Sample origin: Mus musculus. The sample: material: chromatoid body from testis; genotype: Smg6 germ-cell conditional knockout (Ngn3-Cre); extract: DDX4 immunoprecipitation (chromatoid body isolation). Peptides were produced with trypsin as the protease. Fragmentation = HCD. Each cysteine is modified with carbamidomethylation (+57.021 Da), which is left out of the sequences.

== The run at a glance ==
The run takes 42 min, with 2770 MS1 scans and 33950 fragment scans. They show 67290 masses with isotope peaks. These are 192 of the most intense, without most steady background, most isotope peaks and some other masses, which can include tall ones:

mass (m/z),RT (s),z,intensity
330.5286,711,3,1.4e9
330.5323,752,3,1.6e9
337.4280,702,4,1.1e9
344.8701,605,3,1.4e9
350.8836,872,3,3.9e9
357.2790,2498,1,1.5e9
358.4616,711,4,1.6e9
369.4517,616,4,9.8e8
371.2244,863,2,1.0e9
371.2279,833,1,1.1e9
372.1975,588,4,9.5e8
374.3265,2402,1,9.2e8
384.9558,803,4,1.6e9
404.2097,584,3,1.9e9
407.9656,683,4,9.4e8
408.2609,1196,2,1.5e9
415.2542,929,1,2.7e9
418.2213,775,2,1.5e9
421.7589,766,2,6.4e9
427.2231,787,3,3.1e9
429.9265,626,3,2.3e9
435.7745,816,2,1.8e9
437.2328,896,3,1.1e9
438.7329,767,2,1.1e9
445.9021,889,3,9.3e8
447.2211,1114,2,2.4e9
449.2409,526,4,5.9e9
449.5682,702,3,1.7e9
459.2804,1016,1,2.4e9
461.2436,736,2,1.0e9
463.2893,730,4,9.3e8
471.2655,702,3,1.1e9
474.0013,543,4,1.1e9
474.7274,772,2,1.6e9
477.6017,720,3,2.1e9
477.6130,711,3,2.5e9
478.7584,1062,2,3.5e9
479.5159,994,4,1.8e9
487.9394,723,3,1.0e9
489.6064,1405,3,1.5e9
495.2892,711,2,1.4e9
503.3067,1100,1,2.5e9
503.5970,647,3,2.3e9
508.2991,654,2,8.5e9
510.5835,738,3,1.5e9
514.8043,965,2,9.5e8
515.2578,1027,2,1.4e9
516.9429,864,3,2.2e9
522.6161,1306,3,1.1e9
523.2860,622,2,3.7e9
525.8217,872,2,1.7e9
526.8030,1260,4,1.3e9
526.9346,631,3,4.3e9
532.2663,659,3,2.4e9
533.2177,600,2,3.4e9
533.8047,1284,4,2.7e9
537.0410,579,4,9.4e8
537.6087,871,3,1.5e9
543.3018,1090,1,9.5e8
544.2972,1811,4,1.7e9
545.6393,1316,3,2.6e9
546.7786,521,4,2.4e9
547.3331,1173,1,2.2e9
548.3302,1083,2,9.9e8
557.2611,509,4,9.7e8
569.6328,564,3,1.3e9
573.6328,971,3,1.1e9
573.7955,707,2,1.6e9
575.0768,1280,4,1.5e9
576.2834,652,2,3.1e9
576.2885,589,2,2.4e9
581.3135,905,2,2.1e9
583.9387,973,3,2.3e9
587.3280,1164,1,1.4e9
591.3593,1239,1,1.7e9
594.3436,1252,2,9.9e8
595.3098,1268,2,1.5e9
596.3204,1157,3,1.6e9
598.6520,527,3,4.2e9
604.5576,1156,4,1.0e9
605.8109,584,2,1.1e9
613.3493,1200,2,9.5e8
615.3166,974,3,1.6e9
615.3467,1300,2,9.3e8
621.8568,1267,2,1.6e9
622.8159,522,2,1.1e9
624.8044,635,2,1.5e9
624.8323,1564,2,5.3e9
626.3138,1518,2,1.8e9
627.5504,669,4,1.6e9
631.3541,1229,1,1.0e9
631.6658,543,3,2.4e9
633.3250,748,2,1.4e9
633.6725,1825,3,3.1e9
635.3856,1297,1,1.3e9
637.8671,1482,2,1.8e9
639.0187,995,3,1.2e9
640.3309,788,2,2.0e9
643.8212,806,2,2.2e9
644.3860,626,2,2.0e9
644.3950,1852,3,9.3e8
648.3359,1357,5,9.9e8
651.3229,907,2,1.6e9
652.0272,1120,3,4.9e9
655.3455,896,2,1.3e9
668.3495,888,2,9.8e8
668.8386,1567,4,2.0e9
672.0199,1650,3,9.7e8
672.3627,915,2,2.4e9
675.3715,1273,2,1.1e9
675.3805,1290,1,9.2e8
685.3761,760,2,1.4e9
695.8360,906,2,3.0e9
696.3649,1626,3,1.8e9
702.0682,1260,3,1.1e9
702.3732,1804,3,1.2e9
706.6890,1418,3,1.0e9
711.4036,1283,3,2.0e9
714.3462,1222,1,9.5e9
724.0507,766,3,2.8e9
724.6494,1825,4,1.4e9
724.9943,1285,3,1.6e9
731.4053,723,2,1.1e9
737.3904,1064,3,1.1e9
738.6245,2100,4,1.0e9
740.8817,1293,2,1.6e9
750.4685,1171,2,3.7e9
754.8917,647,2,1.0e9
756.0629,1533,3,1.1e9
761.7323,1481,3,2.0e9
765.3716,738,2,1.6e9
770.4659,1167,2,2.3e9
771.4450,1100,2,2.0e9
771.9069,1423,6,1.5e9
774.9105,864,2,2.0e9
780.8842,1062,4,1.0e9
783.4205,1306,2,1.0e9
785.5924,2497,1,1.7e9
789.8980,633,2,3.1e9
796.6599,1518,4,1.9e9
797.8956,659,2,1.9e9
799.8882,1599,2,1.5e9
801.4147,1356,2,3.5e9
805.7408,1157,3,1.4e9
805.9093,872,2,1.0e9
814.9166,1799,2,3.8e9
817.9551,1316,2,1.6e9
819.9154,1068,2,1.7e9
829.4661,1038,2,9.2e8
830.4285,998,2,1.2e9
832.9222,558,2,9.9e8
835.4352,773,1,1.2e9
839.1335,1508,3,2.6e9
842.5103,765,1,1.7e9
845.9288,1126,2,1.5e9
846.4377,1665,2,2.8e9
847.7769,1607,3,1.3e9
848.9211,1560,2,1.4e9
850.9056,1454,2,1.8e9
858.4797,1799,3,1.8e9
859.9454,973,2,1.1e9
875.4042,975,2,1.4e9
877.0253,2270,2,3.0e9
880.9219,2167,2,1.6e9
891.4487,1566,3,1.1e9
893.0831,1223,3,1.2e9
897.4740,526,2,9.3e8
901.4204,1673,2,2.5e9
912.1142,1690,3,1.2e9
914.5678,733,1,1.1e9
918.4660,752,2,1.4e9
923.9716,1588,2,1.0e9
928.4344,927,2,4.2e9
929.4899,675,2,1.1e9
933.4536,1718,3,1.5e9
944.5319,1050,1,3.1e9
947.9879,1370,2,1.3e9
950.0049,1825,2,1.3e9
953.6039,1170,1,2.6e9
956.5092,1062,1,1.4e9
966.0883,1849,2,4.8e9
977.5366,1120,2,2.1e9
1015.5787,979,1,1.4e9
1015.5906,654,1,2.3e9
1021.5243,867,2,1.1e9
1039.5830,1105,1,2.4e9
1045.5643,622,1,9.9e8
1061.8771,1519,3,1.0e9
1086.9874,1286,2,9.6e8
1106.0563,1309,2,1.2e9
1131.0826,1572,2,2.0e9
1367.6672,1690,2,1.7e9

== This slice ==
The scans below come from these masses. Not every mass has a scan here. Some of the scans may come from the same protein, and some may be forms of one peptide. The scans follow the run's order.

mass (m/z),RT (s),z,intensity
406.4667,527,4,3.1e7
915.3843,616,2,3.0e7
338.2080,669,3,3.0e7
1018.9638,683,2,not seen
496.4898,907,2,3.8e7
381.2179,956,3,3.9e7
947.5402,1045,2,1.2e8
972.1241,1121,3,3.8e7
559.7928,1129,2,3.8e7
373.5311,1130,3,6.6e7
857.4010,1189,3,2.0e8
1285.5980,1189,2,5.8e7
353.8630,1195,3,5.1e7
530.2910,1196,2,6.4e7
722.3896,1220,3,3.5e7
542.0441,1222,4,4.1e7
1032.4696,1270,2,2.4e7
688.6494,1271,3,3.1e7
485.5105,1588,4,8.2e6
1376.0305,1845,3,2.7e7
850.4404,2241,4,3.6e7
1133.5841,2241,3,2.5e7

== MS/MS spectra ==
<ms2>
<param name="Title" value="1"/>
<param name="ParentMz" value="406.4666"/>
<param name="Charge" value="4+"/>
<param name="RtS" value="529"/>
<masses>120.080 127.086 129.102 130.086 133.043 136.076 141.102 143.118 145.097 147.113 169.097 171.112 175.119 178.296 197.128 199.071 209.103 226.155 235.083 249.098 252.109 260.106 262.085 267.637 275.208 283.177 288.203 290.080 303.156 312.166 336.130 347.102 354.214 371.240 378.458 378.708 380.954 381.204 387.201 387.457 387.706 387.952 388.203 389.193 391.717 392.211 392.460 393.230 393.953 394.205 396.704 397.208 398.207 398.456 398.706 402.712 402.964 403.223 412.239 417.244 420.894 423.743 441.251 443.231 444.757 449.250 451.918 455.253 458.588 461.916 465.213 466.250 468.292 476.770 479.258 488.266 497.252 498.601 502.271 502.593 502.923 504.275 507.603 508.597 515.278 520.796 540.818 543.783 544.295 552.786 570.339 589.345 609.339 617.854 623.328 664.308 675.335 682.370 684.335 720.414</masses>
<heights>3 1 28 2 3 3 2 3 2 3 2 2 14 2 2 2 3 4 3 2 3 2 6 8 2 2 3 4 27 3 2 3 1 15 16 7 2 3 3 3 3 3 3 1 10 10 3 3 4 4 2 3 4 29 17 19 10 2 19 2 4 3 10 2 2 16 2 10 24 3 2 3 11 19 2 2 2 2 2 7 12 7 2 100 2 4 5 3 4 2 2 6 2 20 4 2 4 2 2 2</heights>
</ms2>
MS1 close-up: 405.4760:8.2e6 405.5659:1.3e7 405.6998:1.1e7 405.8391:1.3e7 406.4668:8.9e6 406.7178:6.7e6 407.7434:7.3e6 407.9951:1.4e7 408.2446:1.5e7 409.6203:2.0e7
Top candidate: VCEGPKAVAAPRPDR
Confidence in the match: near certain
From: Cold shock domain-containing protein E1 (Csde1, Q91W50)
Ion assignments: C(cam) immonium = 133.043, y1 = 175.119, b2 = 260.106, int(GPK) = 283.177, y5-NH3++ = 312.166, int(CEG) = 347.102, int(GPKA) = 354.214, y3 = 387.201, y7++ = 391.717, y11+++ = 393.230, y12+++ = 412.239, y8++ = 441.251, y13+++ = 455.253, y9++ = 476.770, y14+++ = 508.597, y10++ = 540.818, y11++ = 589.345, y12-NH3++ = 609.339, y12++ = 617.854, y5-NH3 = 623.328, y13++ = 682.370

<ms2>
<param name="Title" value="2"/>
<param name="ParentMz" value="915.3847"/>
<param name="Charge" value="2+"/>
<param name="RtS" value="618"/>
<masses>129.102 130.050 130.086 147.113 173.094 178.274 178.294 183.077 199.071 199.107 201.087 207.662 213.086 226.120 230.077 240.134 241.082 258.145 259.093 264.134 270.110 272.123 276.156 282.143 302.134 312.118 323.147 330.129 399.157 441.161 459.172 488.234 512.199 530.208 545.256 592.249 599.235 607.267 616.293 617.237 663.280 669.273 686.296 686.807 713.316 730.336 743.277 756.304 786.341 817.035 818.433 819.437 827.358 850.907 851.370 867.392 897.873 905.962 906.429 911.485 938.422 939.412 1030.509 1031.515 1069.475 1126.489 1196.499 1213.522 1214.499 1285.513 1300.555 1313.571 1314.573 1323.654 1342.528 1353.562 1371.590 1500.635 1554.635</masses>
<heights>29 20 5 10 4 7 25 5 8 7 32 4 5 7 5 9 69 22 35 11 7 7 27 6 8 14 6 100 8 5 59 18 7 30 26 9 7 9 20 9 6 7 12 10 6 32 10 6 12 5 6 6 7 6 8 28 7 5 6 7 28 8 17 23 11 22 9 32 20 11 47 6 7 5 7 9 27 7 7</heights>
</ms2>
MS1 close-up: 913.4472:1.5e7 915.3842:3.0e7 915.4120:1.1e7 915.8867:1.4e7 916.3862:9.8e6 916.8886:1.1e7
Top candidate: (+42.01)-SEAEASSGMAHNAGPDEK
Confidence in the match: near certain
From: Transketolase-like protein 1 (Tktl1, Q99MX0)
Ion assignments: y1-H2O = 129.102, b1 = 130.050, y1-NH3 = 130.086, y1 = 147.113, int(EA-CO) = 173.094, int(EA-H2O) = 183.077, int(EA) = 201.087, int(PD) = 213.086, int(AGP) = 226.120, b2-H2O = 241.082, y2-H2O = 258.145, b2 = 259.093, int(GPD) = 270.110, int(AEA) = 272.123, y2 = 276.156, a3 = 302.134, b3-H2O = 312.118, int(AHN) = 323.147, b3 = 330.129, b4-H2O = 441.161, b4 = 459.172, y4 = 488.234, b5-H2O = 512.199, b5 = 530.208, y5 = 545.256, b6-H2O = 599.235, y12++ = 607.267, y6 = 616.293, b6 = 617.237, y14++ = 686.296, y7-NH3 = 713.316, y7 = 730.336, b8-H2O = 743.277, y16++ = 786.341, y8 = 867.392, y9 = 938.422, y10 = 1069.475, y11 = 1126.489, y12-NH3 = 1196.499, y12 = 1213.522, b13 = 1285.513, y13 = 1300.555, b14 = 1342.528, y14 = 1371.590, y15 = 1500.635

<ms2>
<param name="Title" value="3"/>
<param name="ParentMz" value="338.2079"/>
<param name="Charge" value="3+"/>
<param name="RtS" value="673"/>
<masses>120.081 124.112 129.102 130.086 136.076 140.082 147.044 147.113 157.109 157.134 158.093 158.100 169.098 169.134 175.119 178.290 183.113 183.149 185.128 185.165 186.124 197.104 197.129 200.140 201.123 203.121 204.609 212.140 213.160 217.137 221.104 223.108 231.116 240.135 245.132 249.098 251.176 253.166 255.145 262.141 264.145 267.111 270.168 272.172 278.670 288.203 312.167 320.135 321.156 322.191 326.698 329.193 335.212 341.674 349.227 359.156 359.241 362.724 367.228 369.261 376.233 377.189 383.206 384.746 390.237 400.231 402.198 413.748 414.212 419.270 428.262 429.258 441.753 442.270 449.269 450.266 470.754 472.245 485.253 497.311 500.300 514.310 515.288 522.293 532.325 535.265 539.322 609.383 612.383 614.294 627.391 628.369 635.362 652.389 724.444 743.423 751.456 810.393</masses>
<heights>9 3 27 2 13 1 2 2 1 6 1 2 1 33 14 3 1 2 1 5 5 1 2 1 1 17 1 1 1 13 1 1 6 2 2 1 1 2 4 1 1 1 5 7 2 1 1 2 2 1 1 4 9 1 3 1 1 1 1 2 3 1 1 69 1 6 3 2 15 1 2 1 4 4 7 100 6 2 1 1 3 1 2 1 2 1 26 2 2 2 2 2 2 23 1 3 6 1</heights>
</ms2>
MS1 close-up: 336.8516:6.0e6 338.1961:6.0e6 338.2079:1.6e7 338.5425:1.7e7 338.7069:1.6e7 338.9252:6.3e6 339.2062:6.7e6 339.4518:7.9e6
Top candidate: LMVLRQPR
Confidence in the match: near certain
From: Cold shock domain-containing protein E1 (Csde1, Q91W50)
Ion assignments: y1-H2O = 157.109, y1-NH3 = 158.093, y1 = 175.119, int(VL-CO) = 185.165, int(MV-CO) = 203.121, int(VL) = 213.160, a2 = 217.137, int(MV) = 231.116, b2 = 245.132, y2-NH3 = 255.145, y2 = 272.172, y4++ = 278.670, y5-NH3++ = 326.698, y5++ = 335.212, int(VLR) = 369.261, y6-NH3++ = 376.233, y3-NH3 = 383.206, y6++ = 384.746, y3 = 400.231, y7-NH3++ = 441.753, y7++ = 450.266, int(MVLR) = 500.300, y5-NH3 = 652.389, y6-NH3 = 751.456

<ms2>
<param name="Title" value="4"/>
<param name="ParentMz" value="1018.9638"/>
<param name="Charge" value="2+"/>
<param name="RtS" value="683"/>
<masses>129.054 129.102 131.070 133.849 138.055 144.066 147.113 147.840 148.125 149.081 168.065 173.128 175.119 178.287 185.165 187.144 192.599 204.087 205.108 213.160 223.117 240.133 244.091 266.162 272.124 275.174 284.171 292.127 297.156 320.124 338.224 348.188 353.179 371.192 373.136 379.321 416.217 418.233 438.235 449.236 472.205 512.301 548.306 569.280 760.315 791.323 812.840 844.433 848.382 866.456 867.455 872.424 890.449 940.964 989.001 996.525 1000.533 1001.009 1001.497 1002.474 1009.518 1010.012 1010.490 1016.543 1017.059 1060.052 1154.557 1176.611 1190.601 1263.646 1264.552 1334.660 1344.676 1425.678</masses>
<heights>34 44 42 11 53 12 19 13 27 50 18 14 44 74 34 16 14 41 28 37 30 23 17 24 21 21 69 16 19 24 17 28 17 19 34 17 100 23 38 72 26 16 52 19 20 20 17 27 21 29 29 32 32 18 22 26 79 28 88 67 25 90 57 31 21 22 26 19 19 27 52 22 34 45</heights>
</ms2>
Top candidate: VLEACSIACNKNTCPGDK
Confidence in the match: very likely
From: Serine hydroxymethyltransferase, cytosolic (Shmt1, P50431)
Ion assignments: y1-H2O = 129.102, y1 = 147.113, a2 = 185.165, b2 = 213.160, y4 = 416.217, y7 = 791.323, y14++ = 812.840, b8 = 844.433, y15++ = 848.382, y11 = 1264.552

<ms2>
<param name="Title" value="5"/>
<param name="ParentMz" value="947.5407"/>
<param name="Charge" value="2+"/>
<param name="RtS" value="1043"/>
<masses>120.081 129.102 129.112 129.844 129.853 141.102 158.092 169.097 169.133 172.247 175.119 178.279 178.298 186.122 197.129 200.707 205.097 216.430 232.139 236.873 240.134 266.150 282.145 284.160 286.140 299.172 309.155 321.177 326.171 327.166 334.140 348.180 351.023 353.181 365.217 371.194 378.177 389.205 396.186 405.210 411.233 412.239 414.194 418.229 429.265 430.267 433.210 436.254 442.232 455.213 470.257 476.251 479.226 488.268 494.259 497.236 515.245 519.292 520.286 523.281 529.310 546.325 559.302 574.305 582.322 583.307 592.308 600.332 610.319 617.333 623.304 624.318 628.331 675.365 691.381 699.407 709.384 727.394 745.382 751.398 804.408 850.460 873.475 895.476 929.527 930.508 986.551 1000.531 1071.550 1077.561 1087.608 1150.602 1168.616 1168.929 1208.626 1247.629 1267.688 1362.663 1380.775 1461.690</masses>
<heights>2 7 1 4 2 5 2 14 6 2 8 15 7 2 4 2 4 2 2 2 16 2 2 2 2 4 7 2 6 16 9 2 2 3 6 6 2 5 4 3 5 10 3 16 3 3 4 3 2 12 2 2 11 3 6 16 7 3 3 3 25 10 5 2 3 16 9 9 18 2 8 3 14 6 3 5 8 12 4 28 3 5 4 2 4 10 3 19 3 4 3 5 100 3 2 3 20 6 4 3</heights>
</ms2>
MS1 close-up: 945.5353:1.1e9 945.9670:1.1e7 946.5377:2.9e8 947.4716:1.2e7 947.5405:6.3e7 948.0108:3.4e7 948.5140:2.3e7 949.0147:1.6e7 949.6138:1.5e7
Top candidate: no peptide assigned

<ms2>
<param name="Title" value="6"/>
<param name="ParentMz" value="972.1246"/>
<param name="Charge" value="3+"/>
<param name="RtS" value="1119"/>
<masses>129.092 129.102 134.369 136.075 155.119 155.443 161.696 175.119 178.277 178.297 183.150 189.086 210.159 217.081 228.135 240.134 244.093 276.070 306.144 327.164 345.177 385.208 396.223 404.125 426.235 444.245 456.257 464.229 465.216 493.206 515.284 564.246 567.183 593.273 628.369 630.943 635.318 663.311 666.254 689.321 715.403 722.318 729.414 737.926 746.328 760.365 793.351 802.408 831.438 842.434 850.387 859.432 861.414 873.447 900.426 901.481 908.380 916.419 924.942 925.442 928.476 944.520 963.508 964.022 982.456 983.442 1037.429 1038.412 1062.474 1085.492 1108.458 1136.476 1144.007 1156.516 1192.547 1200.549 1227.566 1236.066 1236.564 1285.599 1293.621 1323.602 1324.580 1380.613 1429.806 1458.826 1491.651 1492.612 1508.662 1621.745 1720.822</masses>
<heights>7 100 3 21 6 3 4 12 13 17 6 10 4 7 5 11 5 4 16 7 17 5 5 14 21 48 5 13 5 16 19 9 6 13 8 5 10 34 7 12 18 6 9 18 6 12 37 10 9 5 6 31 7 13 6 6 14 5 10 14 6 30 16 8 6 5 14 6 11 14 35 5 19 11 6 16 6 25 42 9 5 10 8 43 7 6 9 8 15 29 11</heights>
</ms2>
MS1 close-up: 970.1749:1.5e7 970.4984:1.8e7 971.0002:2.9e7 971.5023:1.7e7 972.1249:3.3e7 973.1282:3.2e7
Top candidate: SEKVALYCDQVLQGSKAEDAEEAMSR
Confidence in the match: near certain
From: Testicular spindle-associated protein SHCBP1L (Shcbp1l, Q3TTP0)
Ion assignments: Y immonium = 136.075, y1 = 175.119, a2 = 189.086, b2 = 217.081, int(QV) = 228.135, int(DQ) = 244.093, b3-H2O = 327.164, b3 = 345.177, b7++ = 396.223, int(CDQ) = 404.125, b4-H2O = 426.235, b4 = 444.245, y4 = 464.229, b5 = 515.284, y5 = 593.273, b6 = 628.369, y6 = 722.318, y14-NH3++ = 746.328, y7 = 793.351, y8 = 908.380, y17-NH3++ = 916.419, y17++ = 924.942, y17++ isotope = 925.442, y18++ = 982.456, y9 = 1037.429, y19++ = 1062.474, y10 = 1108.458, y20++ = 1144.007, y21++ = 1200.549, y22-NH3++ = 1227.566, y22++ = 1236.066, y11 = 1236.564, y23++ = 1285.599, b11 = 1293.621, y12 = 1323.602, y13 = 1380.613, y14-NH3 = 1491.651, y14 = 1508.662, y15 = 1621.745, y16 = 1720.822

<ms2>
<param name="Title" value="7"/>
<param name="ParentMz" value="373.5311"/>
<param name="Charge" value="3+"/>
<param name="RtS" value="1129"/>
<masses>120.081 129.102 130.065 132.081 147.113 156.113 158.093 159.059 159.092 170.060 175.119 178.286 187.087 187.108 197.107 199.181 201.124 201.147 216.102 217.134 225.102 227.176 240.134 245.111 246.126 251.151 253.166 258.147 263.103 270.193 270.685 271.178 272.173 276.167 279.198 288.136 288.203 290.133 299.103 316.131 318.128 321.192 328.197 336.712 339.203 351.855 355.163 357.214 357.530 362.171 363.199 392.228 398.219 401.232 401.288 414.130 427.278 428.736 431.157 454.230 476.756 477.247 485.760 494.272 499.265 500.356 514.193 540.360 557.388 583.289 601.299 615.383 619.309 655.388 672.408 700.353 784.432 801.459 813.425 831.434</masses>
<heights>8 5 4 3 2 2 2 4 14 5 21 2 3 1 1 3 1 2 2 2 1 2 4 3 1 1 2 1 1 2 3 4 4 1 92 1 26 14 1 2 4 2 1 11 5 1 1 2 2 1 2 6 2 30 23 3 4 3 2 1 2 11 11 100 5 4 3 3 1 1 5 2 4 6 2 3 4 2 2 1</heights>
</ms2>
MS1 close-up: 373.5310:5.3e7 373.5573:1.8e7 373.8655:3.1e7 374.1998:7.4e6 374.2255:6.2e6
Top candidate: MWEDLRLR
Confidence in the match: near certain
From: Testicular spindle-associated protein SHCBP1L (Shcbp1l, Q3TTP0)
Ion assignments: y1-NH3 = 158.093, W immonium = 159.092, y1 = 175.119, y2-H2O = 270.193, y4-NH3++ = 270.685, y2-NH3 = 271.178, y4++ = 279.198, int(WE-CO) = 288.136, y2 = 288.203, a2 = 290.133, int(WE) = 316.131, b2 = 318.128, y5-NH3++ = 328.197, y5++ = 336.712, y6-H2O++ = 392.228, y6++ = 401.232, y3-NH3 = 427.278, int(WED) = 431.157, y7-NH3++ = 485.760, y7++ = 494.272, y4-NH3 = 540.360, y4 = 557.388, y5-NH3 = 655.388, y6-NH3 = 784.432, y6 = 801.459

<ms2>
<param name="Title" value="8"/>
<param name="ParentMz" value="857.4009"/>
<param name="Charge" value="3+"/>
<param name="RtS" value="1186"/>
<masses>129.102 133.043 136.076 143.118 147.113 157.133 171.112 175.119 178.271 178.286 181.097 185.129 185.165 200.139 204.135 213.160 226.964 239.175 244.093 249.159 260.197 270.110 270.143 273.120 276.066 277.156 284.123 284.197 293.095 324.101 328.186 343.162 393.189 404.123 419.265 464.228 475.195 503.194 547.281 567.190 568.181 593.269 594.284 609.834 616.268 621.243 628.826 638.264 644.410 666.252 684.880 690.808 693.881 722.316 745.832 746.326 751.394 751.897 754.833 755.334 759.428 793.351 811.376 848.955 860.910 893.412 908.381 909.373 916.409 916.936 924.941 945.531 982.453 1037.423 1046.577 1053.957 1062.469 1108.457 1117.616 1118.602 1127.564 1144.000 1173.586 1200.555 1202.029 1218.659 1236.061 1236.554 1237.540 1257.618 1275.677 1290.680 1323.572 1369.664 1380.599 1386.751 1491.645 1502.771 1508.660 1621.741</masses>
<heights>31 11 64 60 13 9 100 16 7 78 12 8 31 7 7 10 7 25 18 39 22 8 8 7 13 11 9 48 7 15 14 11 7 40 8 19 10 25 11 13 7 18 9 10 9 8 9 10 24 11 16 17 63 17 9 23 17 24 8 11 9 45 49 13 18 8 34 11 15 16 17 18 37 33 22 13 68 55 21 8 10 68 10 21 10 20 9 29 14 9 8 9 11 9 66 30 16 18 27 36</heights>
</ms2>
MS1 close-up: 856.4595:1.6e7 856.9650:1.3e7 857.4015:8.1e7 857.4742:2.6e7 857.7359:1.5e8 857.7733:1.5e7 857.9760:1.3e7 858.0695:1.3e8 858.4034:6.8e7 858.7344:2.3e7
Compared with scan 6, the neutral mass is about 344.17 Da lighter. Recurring here: scan 6's y11, y13, y14, y15, y18++, y19++, y20++ and y22++. Shifted by that mass: scan 6's b5 to 171.112 (b2 here), b6 to 284.197 (b3 here).
Top candidate: VALYCDQVLQGSKAEDAEEAMSR
Confidence in the match: near certain
From: Testicular spindle-associated protein SHCBP1L (Shcbp1l, Q3TTP0)
Ion assignments: C(cam) immonium = 133.043, Y immonium = 136.076, a2 = 143.118, int(AL-CO) = 157.133, b2 = 171.112, y1 = 175.119, int(AL) = 185.129, int(VL-CO) = 185.165, int(KA) = 200.139, int(VL) = 213.160, int(DQ) = 244.093, int(LY-CO) = 249.159, int(QGS) = 273.120, int(CD) = 276.066, int(LY) = 277.156, b3 = 284.197, int(YC) = 324.101, int(DQV) = 343.162, y3 = 393.189, int(CDQ) = 404.123, y4 = 464.228, int(CDQV) = 503.194, y5 = 593.269, y13++ = 690.808, b6 = 722.316, y14-H2O++ = 745.832, y14-NH3++ = 746.326, y14++ = 754.833, y14++ isotope = 755.334, y7 = 793.351, y15++ = 811.376, y16++ = 860.910, y8 = 908.381, b17++ = 924.941, y18++ = 982.453, y9 = 1037.423, y19-NH3++ = 1053.957, y19++ = 1062.469, y10 = 1108.457, y20++ = 1144.000, y22++ = 1236.061, y11 = 1236.554, y12 = 1323.572, y13 = 1380.599, y14-NH3 = 1491.645, y14 = 1508.660, y15 = 1621.741

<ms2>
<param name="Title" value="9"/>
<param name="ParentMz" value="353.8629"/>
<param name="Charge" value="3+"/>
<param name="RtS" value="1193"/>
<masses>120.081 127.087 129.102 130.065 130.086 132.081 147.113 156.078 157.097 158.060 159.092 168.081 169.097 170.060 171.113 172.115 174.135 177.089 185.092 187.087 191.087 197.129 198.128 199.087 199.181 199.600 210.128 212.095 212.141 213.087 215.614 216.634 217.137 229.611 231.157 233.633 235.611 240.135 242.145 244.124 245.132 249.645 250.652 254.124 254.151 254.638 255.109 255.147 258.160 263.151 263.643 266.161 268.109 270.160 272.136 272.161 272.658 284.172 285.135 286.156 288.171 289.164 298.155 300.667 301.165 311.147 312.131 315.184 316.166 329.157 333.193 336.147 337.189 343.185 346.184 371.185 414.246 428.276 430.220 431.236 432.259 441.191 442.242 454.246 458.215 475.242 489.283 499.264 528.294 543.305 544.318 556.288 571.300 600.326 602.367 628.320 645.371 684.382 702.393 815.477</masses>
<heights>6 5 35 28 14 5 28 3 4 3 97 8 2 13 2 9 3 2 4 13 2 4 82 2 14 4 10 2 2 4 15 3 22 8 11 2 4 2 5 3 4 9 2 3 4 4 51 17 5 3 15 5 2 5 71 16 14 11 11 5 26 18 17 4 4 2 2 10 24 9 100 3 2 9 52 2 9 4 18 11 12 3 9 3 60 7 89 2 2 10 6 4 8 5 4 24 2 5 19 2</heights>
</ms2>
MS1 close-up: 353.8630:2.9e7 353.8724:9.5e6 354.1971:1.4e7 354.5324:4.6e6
Top candidate: DRWLGVWK
Confidence in the match: near certain
From: Testicular spindle-associated protein SHCBP1L (Shcbp1l, Q3TTP0)
Ion assignments: y1-H2O = 129.102, y1-NH3 = 130.086, y1 = 147.113, int(GV) = 157.097, W immonium = 159.092, int(LG) = 171.113, y3++ = 216.634, b3++ = 229.611, b2-H2O = 254.124, b2-NH3 = 255.109, b2 = 272.136, b4++ = 286.156, y2-H2O = 315.184, y2-NH3 = 316.166, y2 = 333.193, a3 = 430.220, y3 = 432.259, b3-NH3 = 441.191, b3 = 458.215, y4 = 489.283, a4 = 543.305, b4 = 571.300, a5 = 600.326, y5 = 602.367, b5 = 628.320

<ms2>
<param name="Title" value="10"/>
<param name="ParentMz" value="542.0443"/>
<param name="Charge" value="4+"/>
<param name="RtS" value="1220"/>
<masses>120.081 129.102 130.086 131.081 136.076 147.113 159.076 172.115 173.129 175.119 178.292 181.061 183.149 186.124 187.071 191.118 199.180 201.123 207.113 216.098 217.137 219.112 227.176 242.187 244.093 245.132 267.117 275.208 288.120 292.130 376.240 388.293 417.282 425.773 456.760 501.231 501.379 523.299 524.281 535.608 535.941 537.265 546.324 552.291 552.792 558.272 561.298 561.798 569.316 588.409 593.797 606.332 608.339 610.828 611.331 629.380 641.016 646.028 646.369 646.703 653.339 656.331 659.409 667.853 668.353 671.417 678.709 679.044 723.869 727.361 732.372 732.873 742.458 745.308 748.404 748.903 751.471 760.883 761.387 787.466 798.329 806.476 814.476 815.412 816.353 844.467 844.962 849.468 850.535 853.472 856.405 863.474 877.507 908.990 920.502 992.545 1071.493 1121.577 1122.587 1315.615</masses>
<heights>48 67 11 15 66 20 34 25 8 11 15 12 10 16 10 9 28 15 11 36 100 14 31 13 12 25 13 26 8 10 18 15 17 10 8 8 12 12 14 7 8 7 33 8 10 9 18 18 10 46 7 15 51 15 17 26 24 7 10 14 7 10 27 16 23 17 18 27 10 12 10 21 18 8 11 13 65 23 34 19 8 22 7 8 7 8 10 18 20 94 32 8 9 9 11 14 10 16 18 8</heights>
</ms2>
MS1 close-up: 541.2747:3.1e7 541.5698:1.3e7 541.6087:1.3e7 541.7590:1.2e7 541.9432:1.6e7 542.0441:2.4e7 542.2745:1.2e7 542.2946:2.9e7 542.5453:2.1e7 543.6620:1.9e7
Top candidate: MLSQPLKDSDAEVYSIIKK
Confidence in the match: near certain
From: Serine hydroxymethyltransferase, cytosolic (Shmt1, P50431)
Ion assignments: y1-H2O = 129.102, y1-NH3 = 130.086, Y immonium = 136.076, y1 = 147.113, a2 = 217.137, b2 = 245.132, y2 = 275.208, y6++ = 376.240, y3 = 388.293, y7++ = 425.773, y4 = 501.379, b10++ = 558.272, y15+++ = 569.316, y5 = 588.409, b11++ = 593.797, y17+++ = 641.016, b6-NH3 = 653.339, y18+++ = 678.709, y18+++ isotope = 679.044, y13++ = 748.404, y13++ isotope = 748.903, y6 = 751.471, y15-H2O++ = 844.467, y15-NH3++ = 844.962, y7 = 850.535, y15++ = 853.472, y16-NH3++ = 908.990, b12 = 1315.615

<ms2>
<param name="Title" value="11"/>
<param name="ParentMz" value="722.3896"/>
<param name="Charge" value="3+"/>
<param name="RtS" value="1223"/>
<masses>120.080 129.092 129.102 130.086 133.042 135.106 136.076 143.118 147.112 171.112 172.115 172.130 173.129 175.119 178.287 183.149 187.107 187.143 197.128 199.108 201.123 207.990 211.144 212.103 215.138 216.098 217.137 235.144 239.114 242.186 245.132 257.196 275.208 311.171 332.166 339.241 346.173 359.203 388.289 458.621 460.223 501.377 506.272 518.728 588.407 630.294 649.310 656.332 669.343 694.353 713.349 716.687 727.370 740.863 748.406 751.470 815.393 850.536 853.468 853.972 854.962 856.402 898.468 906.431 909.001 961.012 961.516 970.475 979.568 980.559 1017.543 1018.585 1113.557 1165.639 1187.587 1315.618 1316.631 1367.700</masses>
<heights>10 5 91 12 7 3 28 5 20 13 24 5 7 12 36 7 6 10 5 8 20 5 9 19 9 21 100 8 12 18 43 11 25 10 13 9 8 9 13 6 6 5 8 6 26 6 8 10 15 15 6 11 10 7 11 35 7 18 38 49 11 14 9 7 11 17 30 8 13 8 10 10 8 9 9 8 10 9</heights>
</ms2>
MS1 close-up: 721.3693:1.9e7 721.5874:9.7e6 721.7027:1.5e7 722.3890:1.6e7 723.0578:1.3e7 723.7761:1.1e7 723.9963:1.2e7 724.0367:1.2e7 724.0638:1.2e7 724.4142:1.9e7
The same neutral mass as scan 10, at another charge and at about the same time. Recurring here: that scan's y2, y3, y4, y5, y6, y7, y13++ and y15++.
Top candidate: MLSQPLKDSDAEVYSIIKK
Confidence in the match: near certain
From: Serine hydroxymethyltransferase, cytosolic (Shmt1, P50431)
Ion assignments: y1-H2O = 129.102, y1-NH3 = 130.086, Y immonium = 136.076, y1 = 147.112, int(LS-CO) = 173.129, int(PL-CO) = 183.149, int(LS) = 201.123, int(PL) = 211.144, int(SQ) = 216.098, a2 = 217.137, int(LK) = 242.186, b2 = 245.132, y2-H2O = 257.196, y2 = 275.208, b3 = 332.166, y3 = 388.289, b4 = 460.223, y4 = 501.377, y5 = 588.407, b12-H2O++ = 649.310, y13++ = 748.406, y6 = 751.470, y7 = 850.536, y15++ = 853.468, y15++ isotope = 853.972, y16-NH3++ = 909.001, y17++ = 961.012, y17++ isotope = 961.516, y8 = 979.568, y18++ = 1017.543, y10 = 1165.639, b12 = 1315.618, b12 isotope = 1316.631, y12 = 1367.700

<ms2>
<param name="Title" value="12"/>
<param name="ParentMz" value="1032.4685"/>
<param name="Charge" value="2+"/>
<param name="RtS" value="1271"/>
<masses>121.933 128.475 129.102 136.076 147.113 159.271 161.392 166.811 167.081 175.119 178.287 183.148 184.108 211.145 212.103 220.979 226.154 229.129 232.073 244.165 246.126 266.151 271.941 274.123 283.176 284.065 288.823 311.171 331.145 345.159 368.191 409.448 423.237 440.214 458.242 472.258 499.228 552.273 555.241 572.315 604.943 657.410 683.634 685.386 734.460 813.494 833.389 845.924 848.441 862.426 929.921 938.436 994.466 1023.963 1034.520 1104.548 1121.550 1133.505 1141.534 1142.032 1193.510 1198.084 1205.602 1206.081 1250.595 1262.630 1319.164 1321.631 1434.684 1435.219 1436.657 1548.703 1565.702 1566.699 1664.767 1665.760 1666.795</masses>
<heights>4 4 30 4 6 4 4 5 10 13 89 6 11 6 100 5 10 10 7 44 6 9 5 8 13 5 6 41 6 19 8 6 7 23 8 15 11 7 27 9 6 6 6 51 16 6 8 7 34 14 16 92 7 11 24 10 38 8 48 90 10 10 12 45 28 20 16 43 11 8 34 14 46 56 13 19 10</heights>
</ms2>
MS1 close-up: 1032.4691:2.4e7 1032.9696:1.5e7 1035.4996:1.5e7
Top candidate: GMPNVEDAESWYGRPMPK
Confidence in the match: near certain
From: Transketolase-like protein 1 (Tktl1, Q99MX0)
Ion assignments: y1-H2O = 129.102, Y immonium = 136.076, y1 = 147.113, y2-H2O = 226.154, y2 = 244.165, int(PNV) = 311.171, int(PNVE) = 440.214, y4 = 472.258, b5 = 499.228, y9-H2O++ = 552.273, int(PNVED) = 555.241, y7 = 848.441, y16-NH3++ = 929.921, y16++ = 938.436, y8 = 1034.520, y9 = 1121.550, y10 = 1250.595, y11 = 1321.631, y12 = 1436.657, y13 = 1565.702, y13 isotope = 1566.699, y14 = 1664.767, y14 isotope = 1665.760

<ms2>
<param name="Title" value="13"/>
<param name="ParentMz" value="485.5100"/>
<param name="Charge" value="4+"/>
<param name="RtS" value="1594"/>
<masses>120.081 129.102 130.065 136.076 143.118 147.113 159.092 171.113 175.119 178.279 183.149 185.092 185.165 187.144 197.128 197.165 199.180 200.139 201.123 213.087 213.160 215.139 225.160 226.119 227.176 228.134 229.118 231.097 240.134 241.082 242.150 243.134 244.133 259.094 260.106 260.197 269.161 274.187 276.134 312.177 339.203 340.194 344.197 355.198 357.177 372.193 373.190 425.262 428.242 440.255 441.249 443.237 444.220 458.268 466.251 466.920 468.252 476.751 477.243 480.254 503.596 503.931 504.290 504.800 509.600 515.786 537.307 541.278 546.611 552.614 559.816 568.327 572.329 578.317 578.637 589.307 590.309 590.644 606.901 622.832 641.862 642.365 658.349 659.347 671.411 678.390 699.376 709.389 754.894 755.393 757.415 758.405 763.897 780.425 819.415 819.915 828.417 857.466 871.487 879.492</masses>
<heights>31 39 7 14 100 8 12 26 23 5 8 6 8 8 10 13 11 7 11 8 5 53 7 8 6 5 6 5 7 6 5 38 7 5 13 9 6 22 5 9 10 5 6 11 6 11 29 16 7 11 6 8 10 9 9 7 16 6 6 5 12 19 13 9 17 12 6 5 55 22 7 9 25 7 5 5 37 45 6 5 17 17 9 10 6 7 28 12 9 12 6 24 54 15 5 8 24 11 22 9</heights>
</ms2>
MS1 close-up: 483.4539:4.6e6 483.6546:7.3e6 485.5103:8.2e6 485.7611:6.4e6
Top candidate: GLLEEDFQKVAHFIHR
Confidence in the match: near certain
From: Serine hydroxymethyltransferase, cytosolic (Shmt1, P50431)
Ion assignments: F immonium = 120.081, a2 = 143.118, b2 = 171.113, y1 = 175.119, y2 = 312.177, y5++ = 355.198, y3 = 425.262, y10+++ = 428.242, y7++ = 440.255, y12+++ = 509.600, y13+++ = 552.614, y9-NH3++ = 559.816, y9++ = 568.327, y4 = 572.329, y14+++ = 590.309, y14+++ isotope = 590.644, y10++ = 641.862, y10++ isotope = 642.365, y11++ = 699.376, y5 = 709.389, y12-H2O++ = 754.894, y12-H2O++ isotope = 755.393, y12++ = 763.897, y6 = 780.425, y13-H2O++ = 819.415, y13-H2O++ isotope = 819.915, y13++ = 828.417, y7 = 879.492

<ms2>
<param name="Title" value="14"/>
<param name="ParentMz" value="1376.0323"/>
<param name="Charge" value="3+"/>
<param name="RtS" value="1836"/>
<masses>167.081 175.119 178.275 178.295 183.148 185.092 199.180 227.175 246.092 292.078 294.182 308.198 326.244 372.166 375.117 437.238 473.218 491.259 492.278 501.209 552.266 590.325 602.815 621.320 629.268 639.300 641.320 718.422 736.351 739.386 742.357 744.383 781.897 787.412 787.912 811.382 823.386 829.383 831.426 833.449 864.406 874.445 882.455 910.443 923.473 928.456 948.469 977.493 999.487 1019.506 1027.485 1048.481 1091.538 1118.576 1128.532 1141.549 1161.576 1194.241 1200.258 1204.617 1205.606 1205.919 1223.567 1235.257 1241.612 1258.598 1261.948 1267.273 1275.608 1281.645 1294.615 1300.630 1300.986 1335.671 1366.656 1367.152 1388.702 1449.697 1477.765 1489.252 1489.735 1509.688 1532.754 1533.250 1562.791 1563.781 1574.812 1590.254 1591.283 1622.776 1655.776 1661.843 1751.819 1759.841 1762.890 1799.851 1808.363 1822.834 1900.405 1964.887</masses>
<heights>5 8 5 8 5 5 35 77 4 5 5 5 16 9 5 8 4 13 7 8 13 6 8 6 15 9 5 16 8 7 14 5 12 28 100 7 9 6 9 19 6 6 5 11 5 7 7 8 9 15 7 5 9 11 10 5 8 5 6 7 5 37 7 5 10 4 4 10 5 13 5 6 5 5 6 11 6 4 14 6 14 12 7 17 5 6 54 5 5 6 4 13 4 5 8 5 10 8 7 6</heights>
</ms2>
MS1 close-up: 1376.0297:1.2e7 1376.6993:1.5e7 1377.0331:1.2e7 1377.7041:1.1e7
Top candidate: ILVPSPPIEDSPQINIMNICMTSPPVYVADDKVSTQR isolated at M+1
Confidence in the match: near certain
From: Transketolase-like protein 1 (Tktl1, Q99MX0)
Ion assignments: int(PS-H2O) = 167.081, y1 = 175.119, int(PS) = 185.092, a2 = 199.180, b2 = 227.175, int(MN) = 246.092, int(CM) = 292.078, int(PPV) = 294.182, int(PPI) = 308.198, b3 = 326.244, int(PPIE) = 437.238, int(NIMN) = 473.218, y4 = 491.259, int(PSPPI) = 492.278, int(PPIED) = 552.266, y5 = 590.325, int(PSPPIE) = 621.320, int(PPIEDS) = 639.300, y11++ = 641.320, y6 = 718.422, y13++ = 739.386, y14++ = 787.912, y15++ = 831.426, y7 = 833.449, y8 = 948.469, y9 = 1019.506, y18++ = 1027.485, y10 = 1118.576, y34+++ = 1267.273, y11 = 1281.645, y13 = 1477.765, y26++ = 1489.252, y27++ = 1532.754, y27++ isotope = 1533.250, y14 = 1574.812, y28++ = 1590.254, y15 = 1661.843, y31++ = 1759.841, y16 = 1762.890, y32-NH3++ = 1799.851, y32++ = 1808.363, y34++ = 1900.405

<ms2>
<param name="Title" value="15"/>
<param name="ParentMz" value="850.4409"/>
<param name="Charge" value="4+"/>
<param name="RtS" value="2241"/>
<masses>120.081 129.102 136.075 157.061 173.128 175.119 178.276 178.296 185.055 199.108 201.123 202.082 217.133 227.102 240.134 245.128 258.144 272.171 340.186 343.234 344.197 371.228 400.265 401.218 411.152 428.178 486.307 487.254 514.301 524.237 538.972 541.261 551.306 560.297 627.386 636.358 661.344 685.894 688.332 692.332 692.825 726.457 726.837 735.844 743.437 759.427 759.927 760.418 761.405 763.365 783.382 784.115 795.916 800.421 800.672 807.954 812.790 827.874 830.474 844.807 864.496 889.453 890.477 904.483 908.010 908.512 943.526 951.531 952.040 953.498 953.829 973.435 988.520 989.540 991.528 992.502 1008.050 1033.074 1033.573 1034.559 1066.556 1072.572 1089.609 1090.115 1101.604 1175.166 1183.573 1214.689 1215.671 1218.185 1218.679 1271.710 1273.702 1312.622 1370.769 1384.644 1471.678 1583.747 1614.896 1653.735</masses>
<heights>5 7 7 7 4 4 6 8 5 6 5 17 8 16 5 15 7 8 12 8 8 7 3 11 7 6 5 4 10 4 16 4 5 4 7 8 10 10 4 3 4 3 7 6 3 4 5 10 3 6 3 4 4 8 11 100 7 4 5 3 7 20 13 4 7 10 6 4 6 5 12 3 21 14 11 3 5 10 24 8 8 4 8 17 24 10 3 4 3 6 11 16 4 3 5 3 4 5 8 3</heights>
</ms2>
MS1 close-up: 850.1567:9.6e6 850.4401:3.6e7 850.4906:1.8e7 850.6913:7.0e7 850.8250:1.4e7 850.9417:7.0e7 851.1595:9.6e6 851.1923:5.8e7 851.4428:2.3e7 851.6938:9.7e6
Top candidate: SNPELFFEKYEEASIPFVGILVEVTCKPR
Confidence in the match: near certain
From: Testicular spindle-associated protein SHCBP1L (Shcbp1l, Q3TTP0)
Ion assignments: F immonium = 120.081, Y immonium = 136.075, int(SI-CO) = 173.128, y1 = 175.119, b2-NH3 = 185.055, int(PE-CO) = 199.108, int(SI) = 201.123, b2 = 202.082, int(PF-CO) = 217.133, int(PE) = 227.102, int(EK-H2O) = 240.134, int(PF) = 245.128, int(EK) = 258.144, y2 = 272.171, int(PEL) = 340.186, int(PFV) = 344.197, y3 = 400.265, int(PFVG) = 401.218, b4-NH3 = 411.152, b4 = 428.178, int(PELF) = 487.254, int(PFVGI) = 514.301, b5-NH3 = 524.237, y14+++ = 538.972, b5 = 541.261, y9++ = 551.306, y4 = 560.297, int(PFVGIL) = 627.386, y11++ = 636.358, y5 = 661.344, y12++ = 685.894, b6 = 688.332, b11++ = 692.825, y13++ = 759.427, y13++ isotope = 759.927, y6 = 760.418, int(PELFFE) = 763.365, y14++ = 807.954, b14-NH3++ = 827.874, y15++ = 864.496, y7 = 889.453, y23+++ = 904.483, y16++ = 908.010, y16++ isotope = 908.512, y17++ = 943.526, y24+++ = 953.498, y24+++ isotope = 953.829, y8 = 988.520, y18++ = 1008.050, y27+++ = 1066.556, y19++ = 1072.572, y9 = 1101.604, y10 = 1214.689, y11 = 1271.710, y12 = 1370.769, b11 = 1384.644, y14 = 1614.896, b14-H2O = 1653.735

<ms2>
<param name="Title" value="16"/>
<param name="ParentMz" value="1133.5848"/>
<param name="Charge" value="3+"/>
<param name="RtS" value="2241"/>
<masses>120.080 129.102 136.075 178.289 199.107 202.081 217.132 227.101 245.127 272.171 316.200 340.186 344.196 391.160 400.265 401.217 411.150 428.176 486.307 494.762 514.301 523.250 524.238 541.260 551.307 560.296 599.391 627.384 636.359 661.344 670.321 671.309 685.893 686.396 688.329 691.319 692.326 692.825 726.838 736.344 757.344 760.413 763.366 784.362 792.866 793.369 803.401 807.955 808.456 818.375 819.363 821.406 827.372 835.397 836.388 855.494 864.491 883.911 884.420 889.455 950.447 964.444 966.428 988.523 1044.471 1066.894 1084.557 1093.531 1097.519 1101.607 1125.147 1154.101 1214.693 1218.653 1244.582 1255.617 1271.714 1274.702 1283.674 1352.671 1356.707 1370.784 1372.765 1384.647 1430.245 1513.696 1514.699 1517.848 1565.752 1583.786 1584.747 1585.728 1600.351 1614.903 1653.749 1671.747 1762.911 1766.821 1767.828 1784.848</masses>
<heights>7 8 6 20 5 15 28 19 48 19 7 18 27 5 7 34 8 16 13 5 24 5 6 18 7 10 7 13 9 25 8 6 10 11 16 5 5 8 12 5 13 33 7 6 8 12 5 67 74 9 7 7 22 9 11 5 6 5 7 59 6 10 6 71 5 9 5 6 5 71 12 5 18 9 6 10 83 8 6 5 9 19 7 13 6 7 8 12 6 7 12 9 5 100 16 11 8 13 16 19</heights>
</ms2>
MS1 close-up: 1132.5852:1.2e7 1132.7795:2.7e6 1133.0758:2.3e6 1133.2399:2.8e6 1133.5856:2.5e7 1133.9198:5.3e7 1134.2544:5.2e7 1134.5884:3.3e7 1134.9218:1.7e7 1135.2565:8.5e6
Same neutral mass as scan 15, at another charge and at about the same time. Shared peaks include that scan's y10, y11, y11++, y12, y12++, y14, y14++ and y15++.
Top candidate: SNPELFFEKYEEASIPFVGILVEVTCKPR
Confidence in the match: near certain
From: Testicular spindle-associated protein SHCBP1L (Shcbp1l, Q3TTP0)
Ion assignments: F immonium = 120.080, Y immonium = 136.075, int(PE-CO) = 199.107, b2 = 202.081, int(PF-CO) = 217.132, int(PE) = 227.101, int(PF) = 245.127, y2 = 272.171, int(PEL) = 340.186, int(PFV) = 344.196, y3 = 400.265, int(PFVG) = 401.217, b4-NH3 = 411.150, b4 = 428.176, y8++ = 494.762, int(PFVGI) = 514.301, b5-H2O = 523.250, b5-NH3 = 524.238, b5 = 541.260, y9++ = 551.307, y4 = 560.296, int(PFVGIL) = 627.384, y11++ = 636.359, y5 = 661.344, b6-H2O = 670.321, b6-NH3 = 671.309, y12++ = 685.893, y12++ isotope = 686.396, b6 = 688.329, b11++ = 692.825, b12++ = 757.344, y6 = 760.413, int(PELFFE) = 763.366, b13++ = 792.866, b13++ isotope = 793.369, y14++ = 807.955, y14++ isotope = 808.456, b7-NH3 = 818.375, b14-H2O++ = 827.372, b7 = 835.397, b14++ = 836.388, y15-H2O++ = 855.494, y15++ = 864.491, b15-H2O++ = 883.911, b15-H2O++ isotope = 884.420, y7 = 889.455, b8 = 964.444, y8 = 988.523, y9 = 1101.607, y20++ = 1154.101, y10 = 1214.693, y11 = 1271.714, y12 = 1370.784, b11 = 1384.647, b12 = 1513.696, b12 isotope = 1514.699, y13 = 1517.848, y14 = 1614.903, b14-H2O = 1653.749, b14 = 1671.747, b15-H2O = 1766.821, b15-H2O isotope = 1767.828, b15 = 1784.848

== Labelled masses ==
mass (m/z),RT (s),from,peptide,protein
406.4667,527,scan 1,VCEGPKAVAAPRPDR,Csde1
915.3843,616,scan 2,(+42.01)-SEAEASSGMAHNAGPDEK,Tktl1
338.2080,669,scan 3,LMVLRQPR,Csde1
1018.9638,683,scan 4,VLEACSIACNKNTCPGDK,Shmt1
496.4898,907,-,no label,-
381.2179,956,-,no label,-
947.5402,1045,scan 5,no label,-
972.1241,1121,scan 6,SEKVALYCDQVLQGSKAEDAEEAMSR,Shcbp1l
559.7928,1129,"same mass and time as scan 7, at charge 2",MWEDLRLR,Shcbp1l
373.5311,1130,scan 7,MWEDLRLR,Shcbp1l
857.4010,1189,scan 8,VALYCDQVLQGSKAEDAEEAMSR,Shcbp1l
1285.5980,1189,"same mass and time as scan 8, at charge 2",VALYCDQVLQGSKAEDAEEAMSR,Shcbp1l
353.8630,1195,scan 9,DRWLGVWK,Shcbp1l
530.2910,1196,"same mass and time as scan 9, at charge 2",DRWLGVWK,Shcbp1l
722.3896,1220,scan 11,MLSQPLKDSDAEVYSIIKK,Shmt1
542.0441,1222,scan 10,MLSQPLKDSDAEVYSIIKK,Shmt1
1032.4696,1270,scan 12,GMPNVEDAESWYGRPMPK,Tktl1
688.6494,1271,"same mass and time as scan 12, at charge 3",GMPNVEDAESWYGRPMPK,Tktl1
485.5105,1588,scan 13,GLLEEDFQKVAHFIHR,Shmt1
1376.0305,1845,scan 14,ILVPSPPIEDSPQINIMNICMTSPPVYVADDKVSTQR isolated at M+1,Tktl1
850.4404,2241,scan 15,SNPELFFEKYEEASIPFVGILVEVTCKPR,Shcbp1l
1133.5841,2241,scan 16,SNPELFFEKYEEASIPFVGILVEVTCKPR,Shcbp1l

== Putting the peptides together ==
- Scans 1 and 3: 2 peptides of Cold shock domain-containing protein E1 (Csde1, Q91W50). These scans cover residues 738-752 and 770-777 of its 798 residues.
- Scans 2, 12 and 14: 3 peptides of Transketolase-like protein 1 (Tktl1, Q99MX0). These scans cover residues 2-19, 220-237 and 256-292 of its 595 residues.
- Scans 4, 10, 11 and 13: 3 peptides of Serine hydroxymethyltransferase, cytosolic (Shmt1, P50431). These scans cover residues 15-33, 370-387 and 406-421 of its 478 residues.
- Scans 6, 7, 8, 9, 15 and 16: 5 peptides of Testicular spindle-associated protein SHCBP1L (Shcbp1l, Q3TTP0). These scans cover residues 106-131, 141-177 and 338-345 of its 639 residues.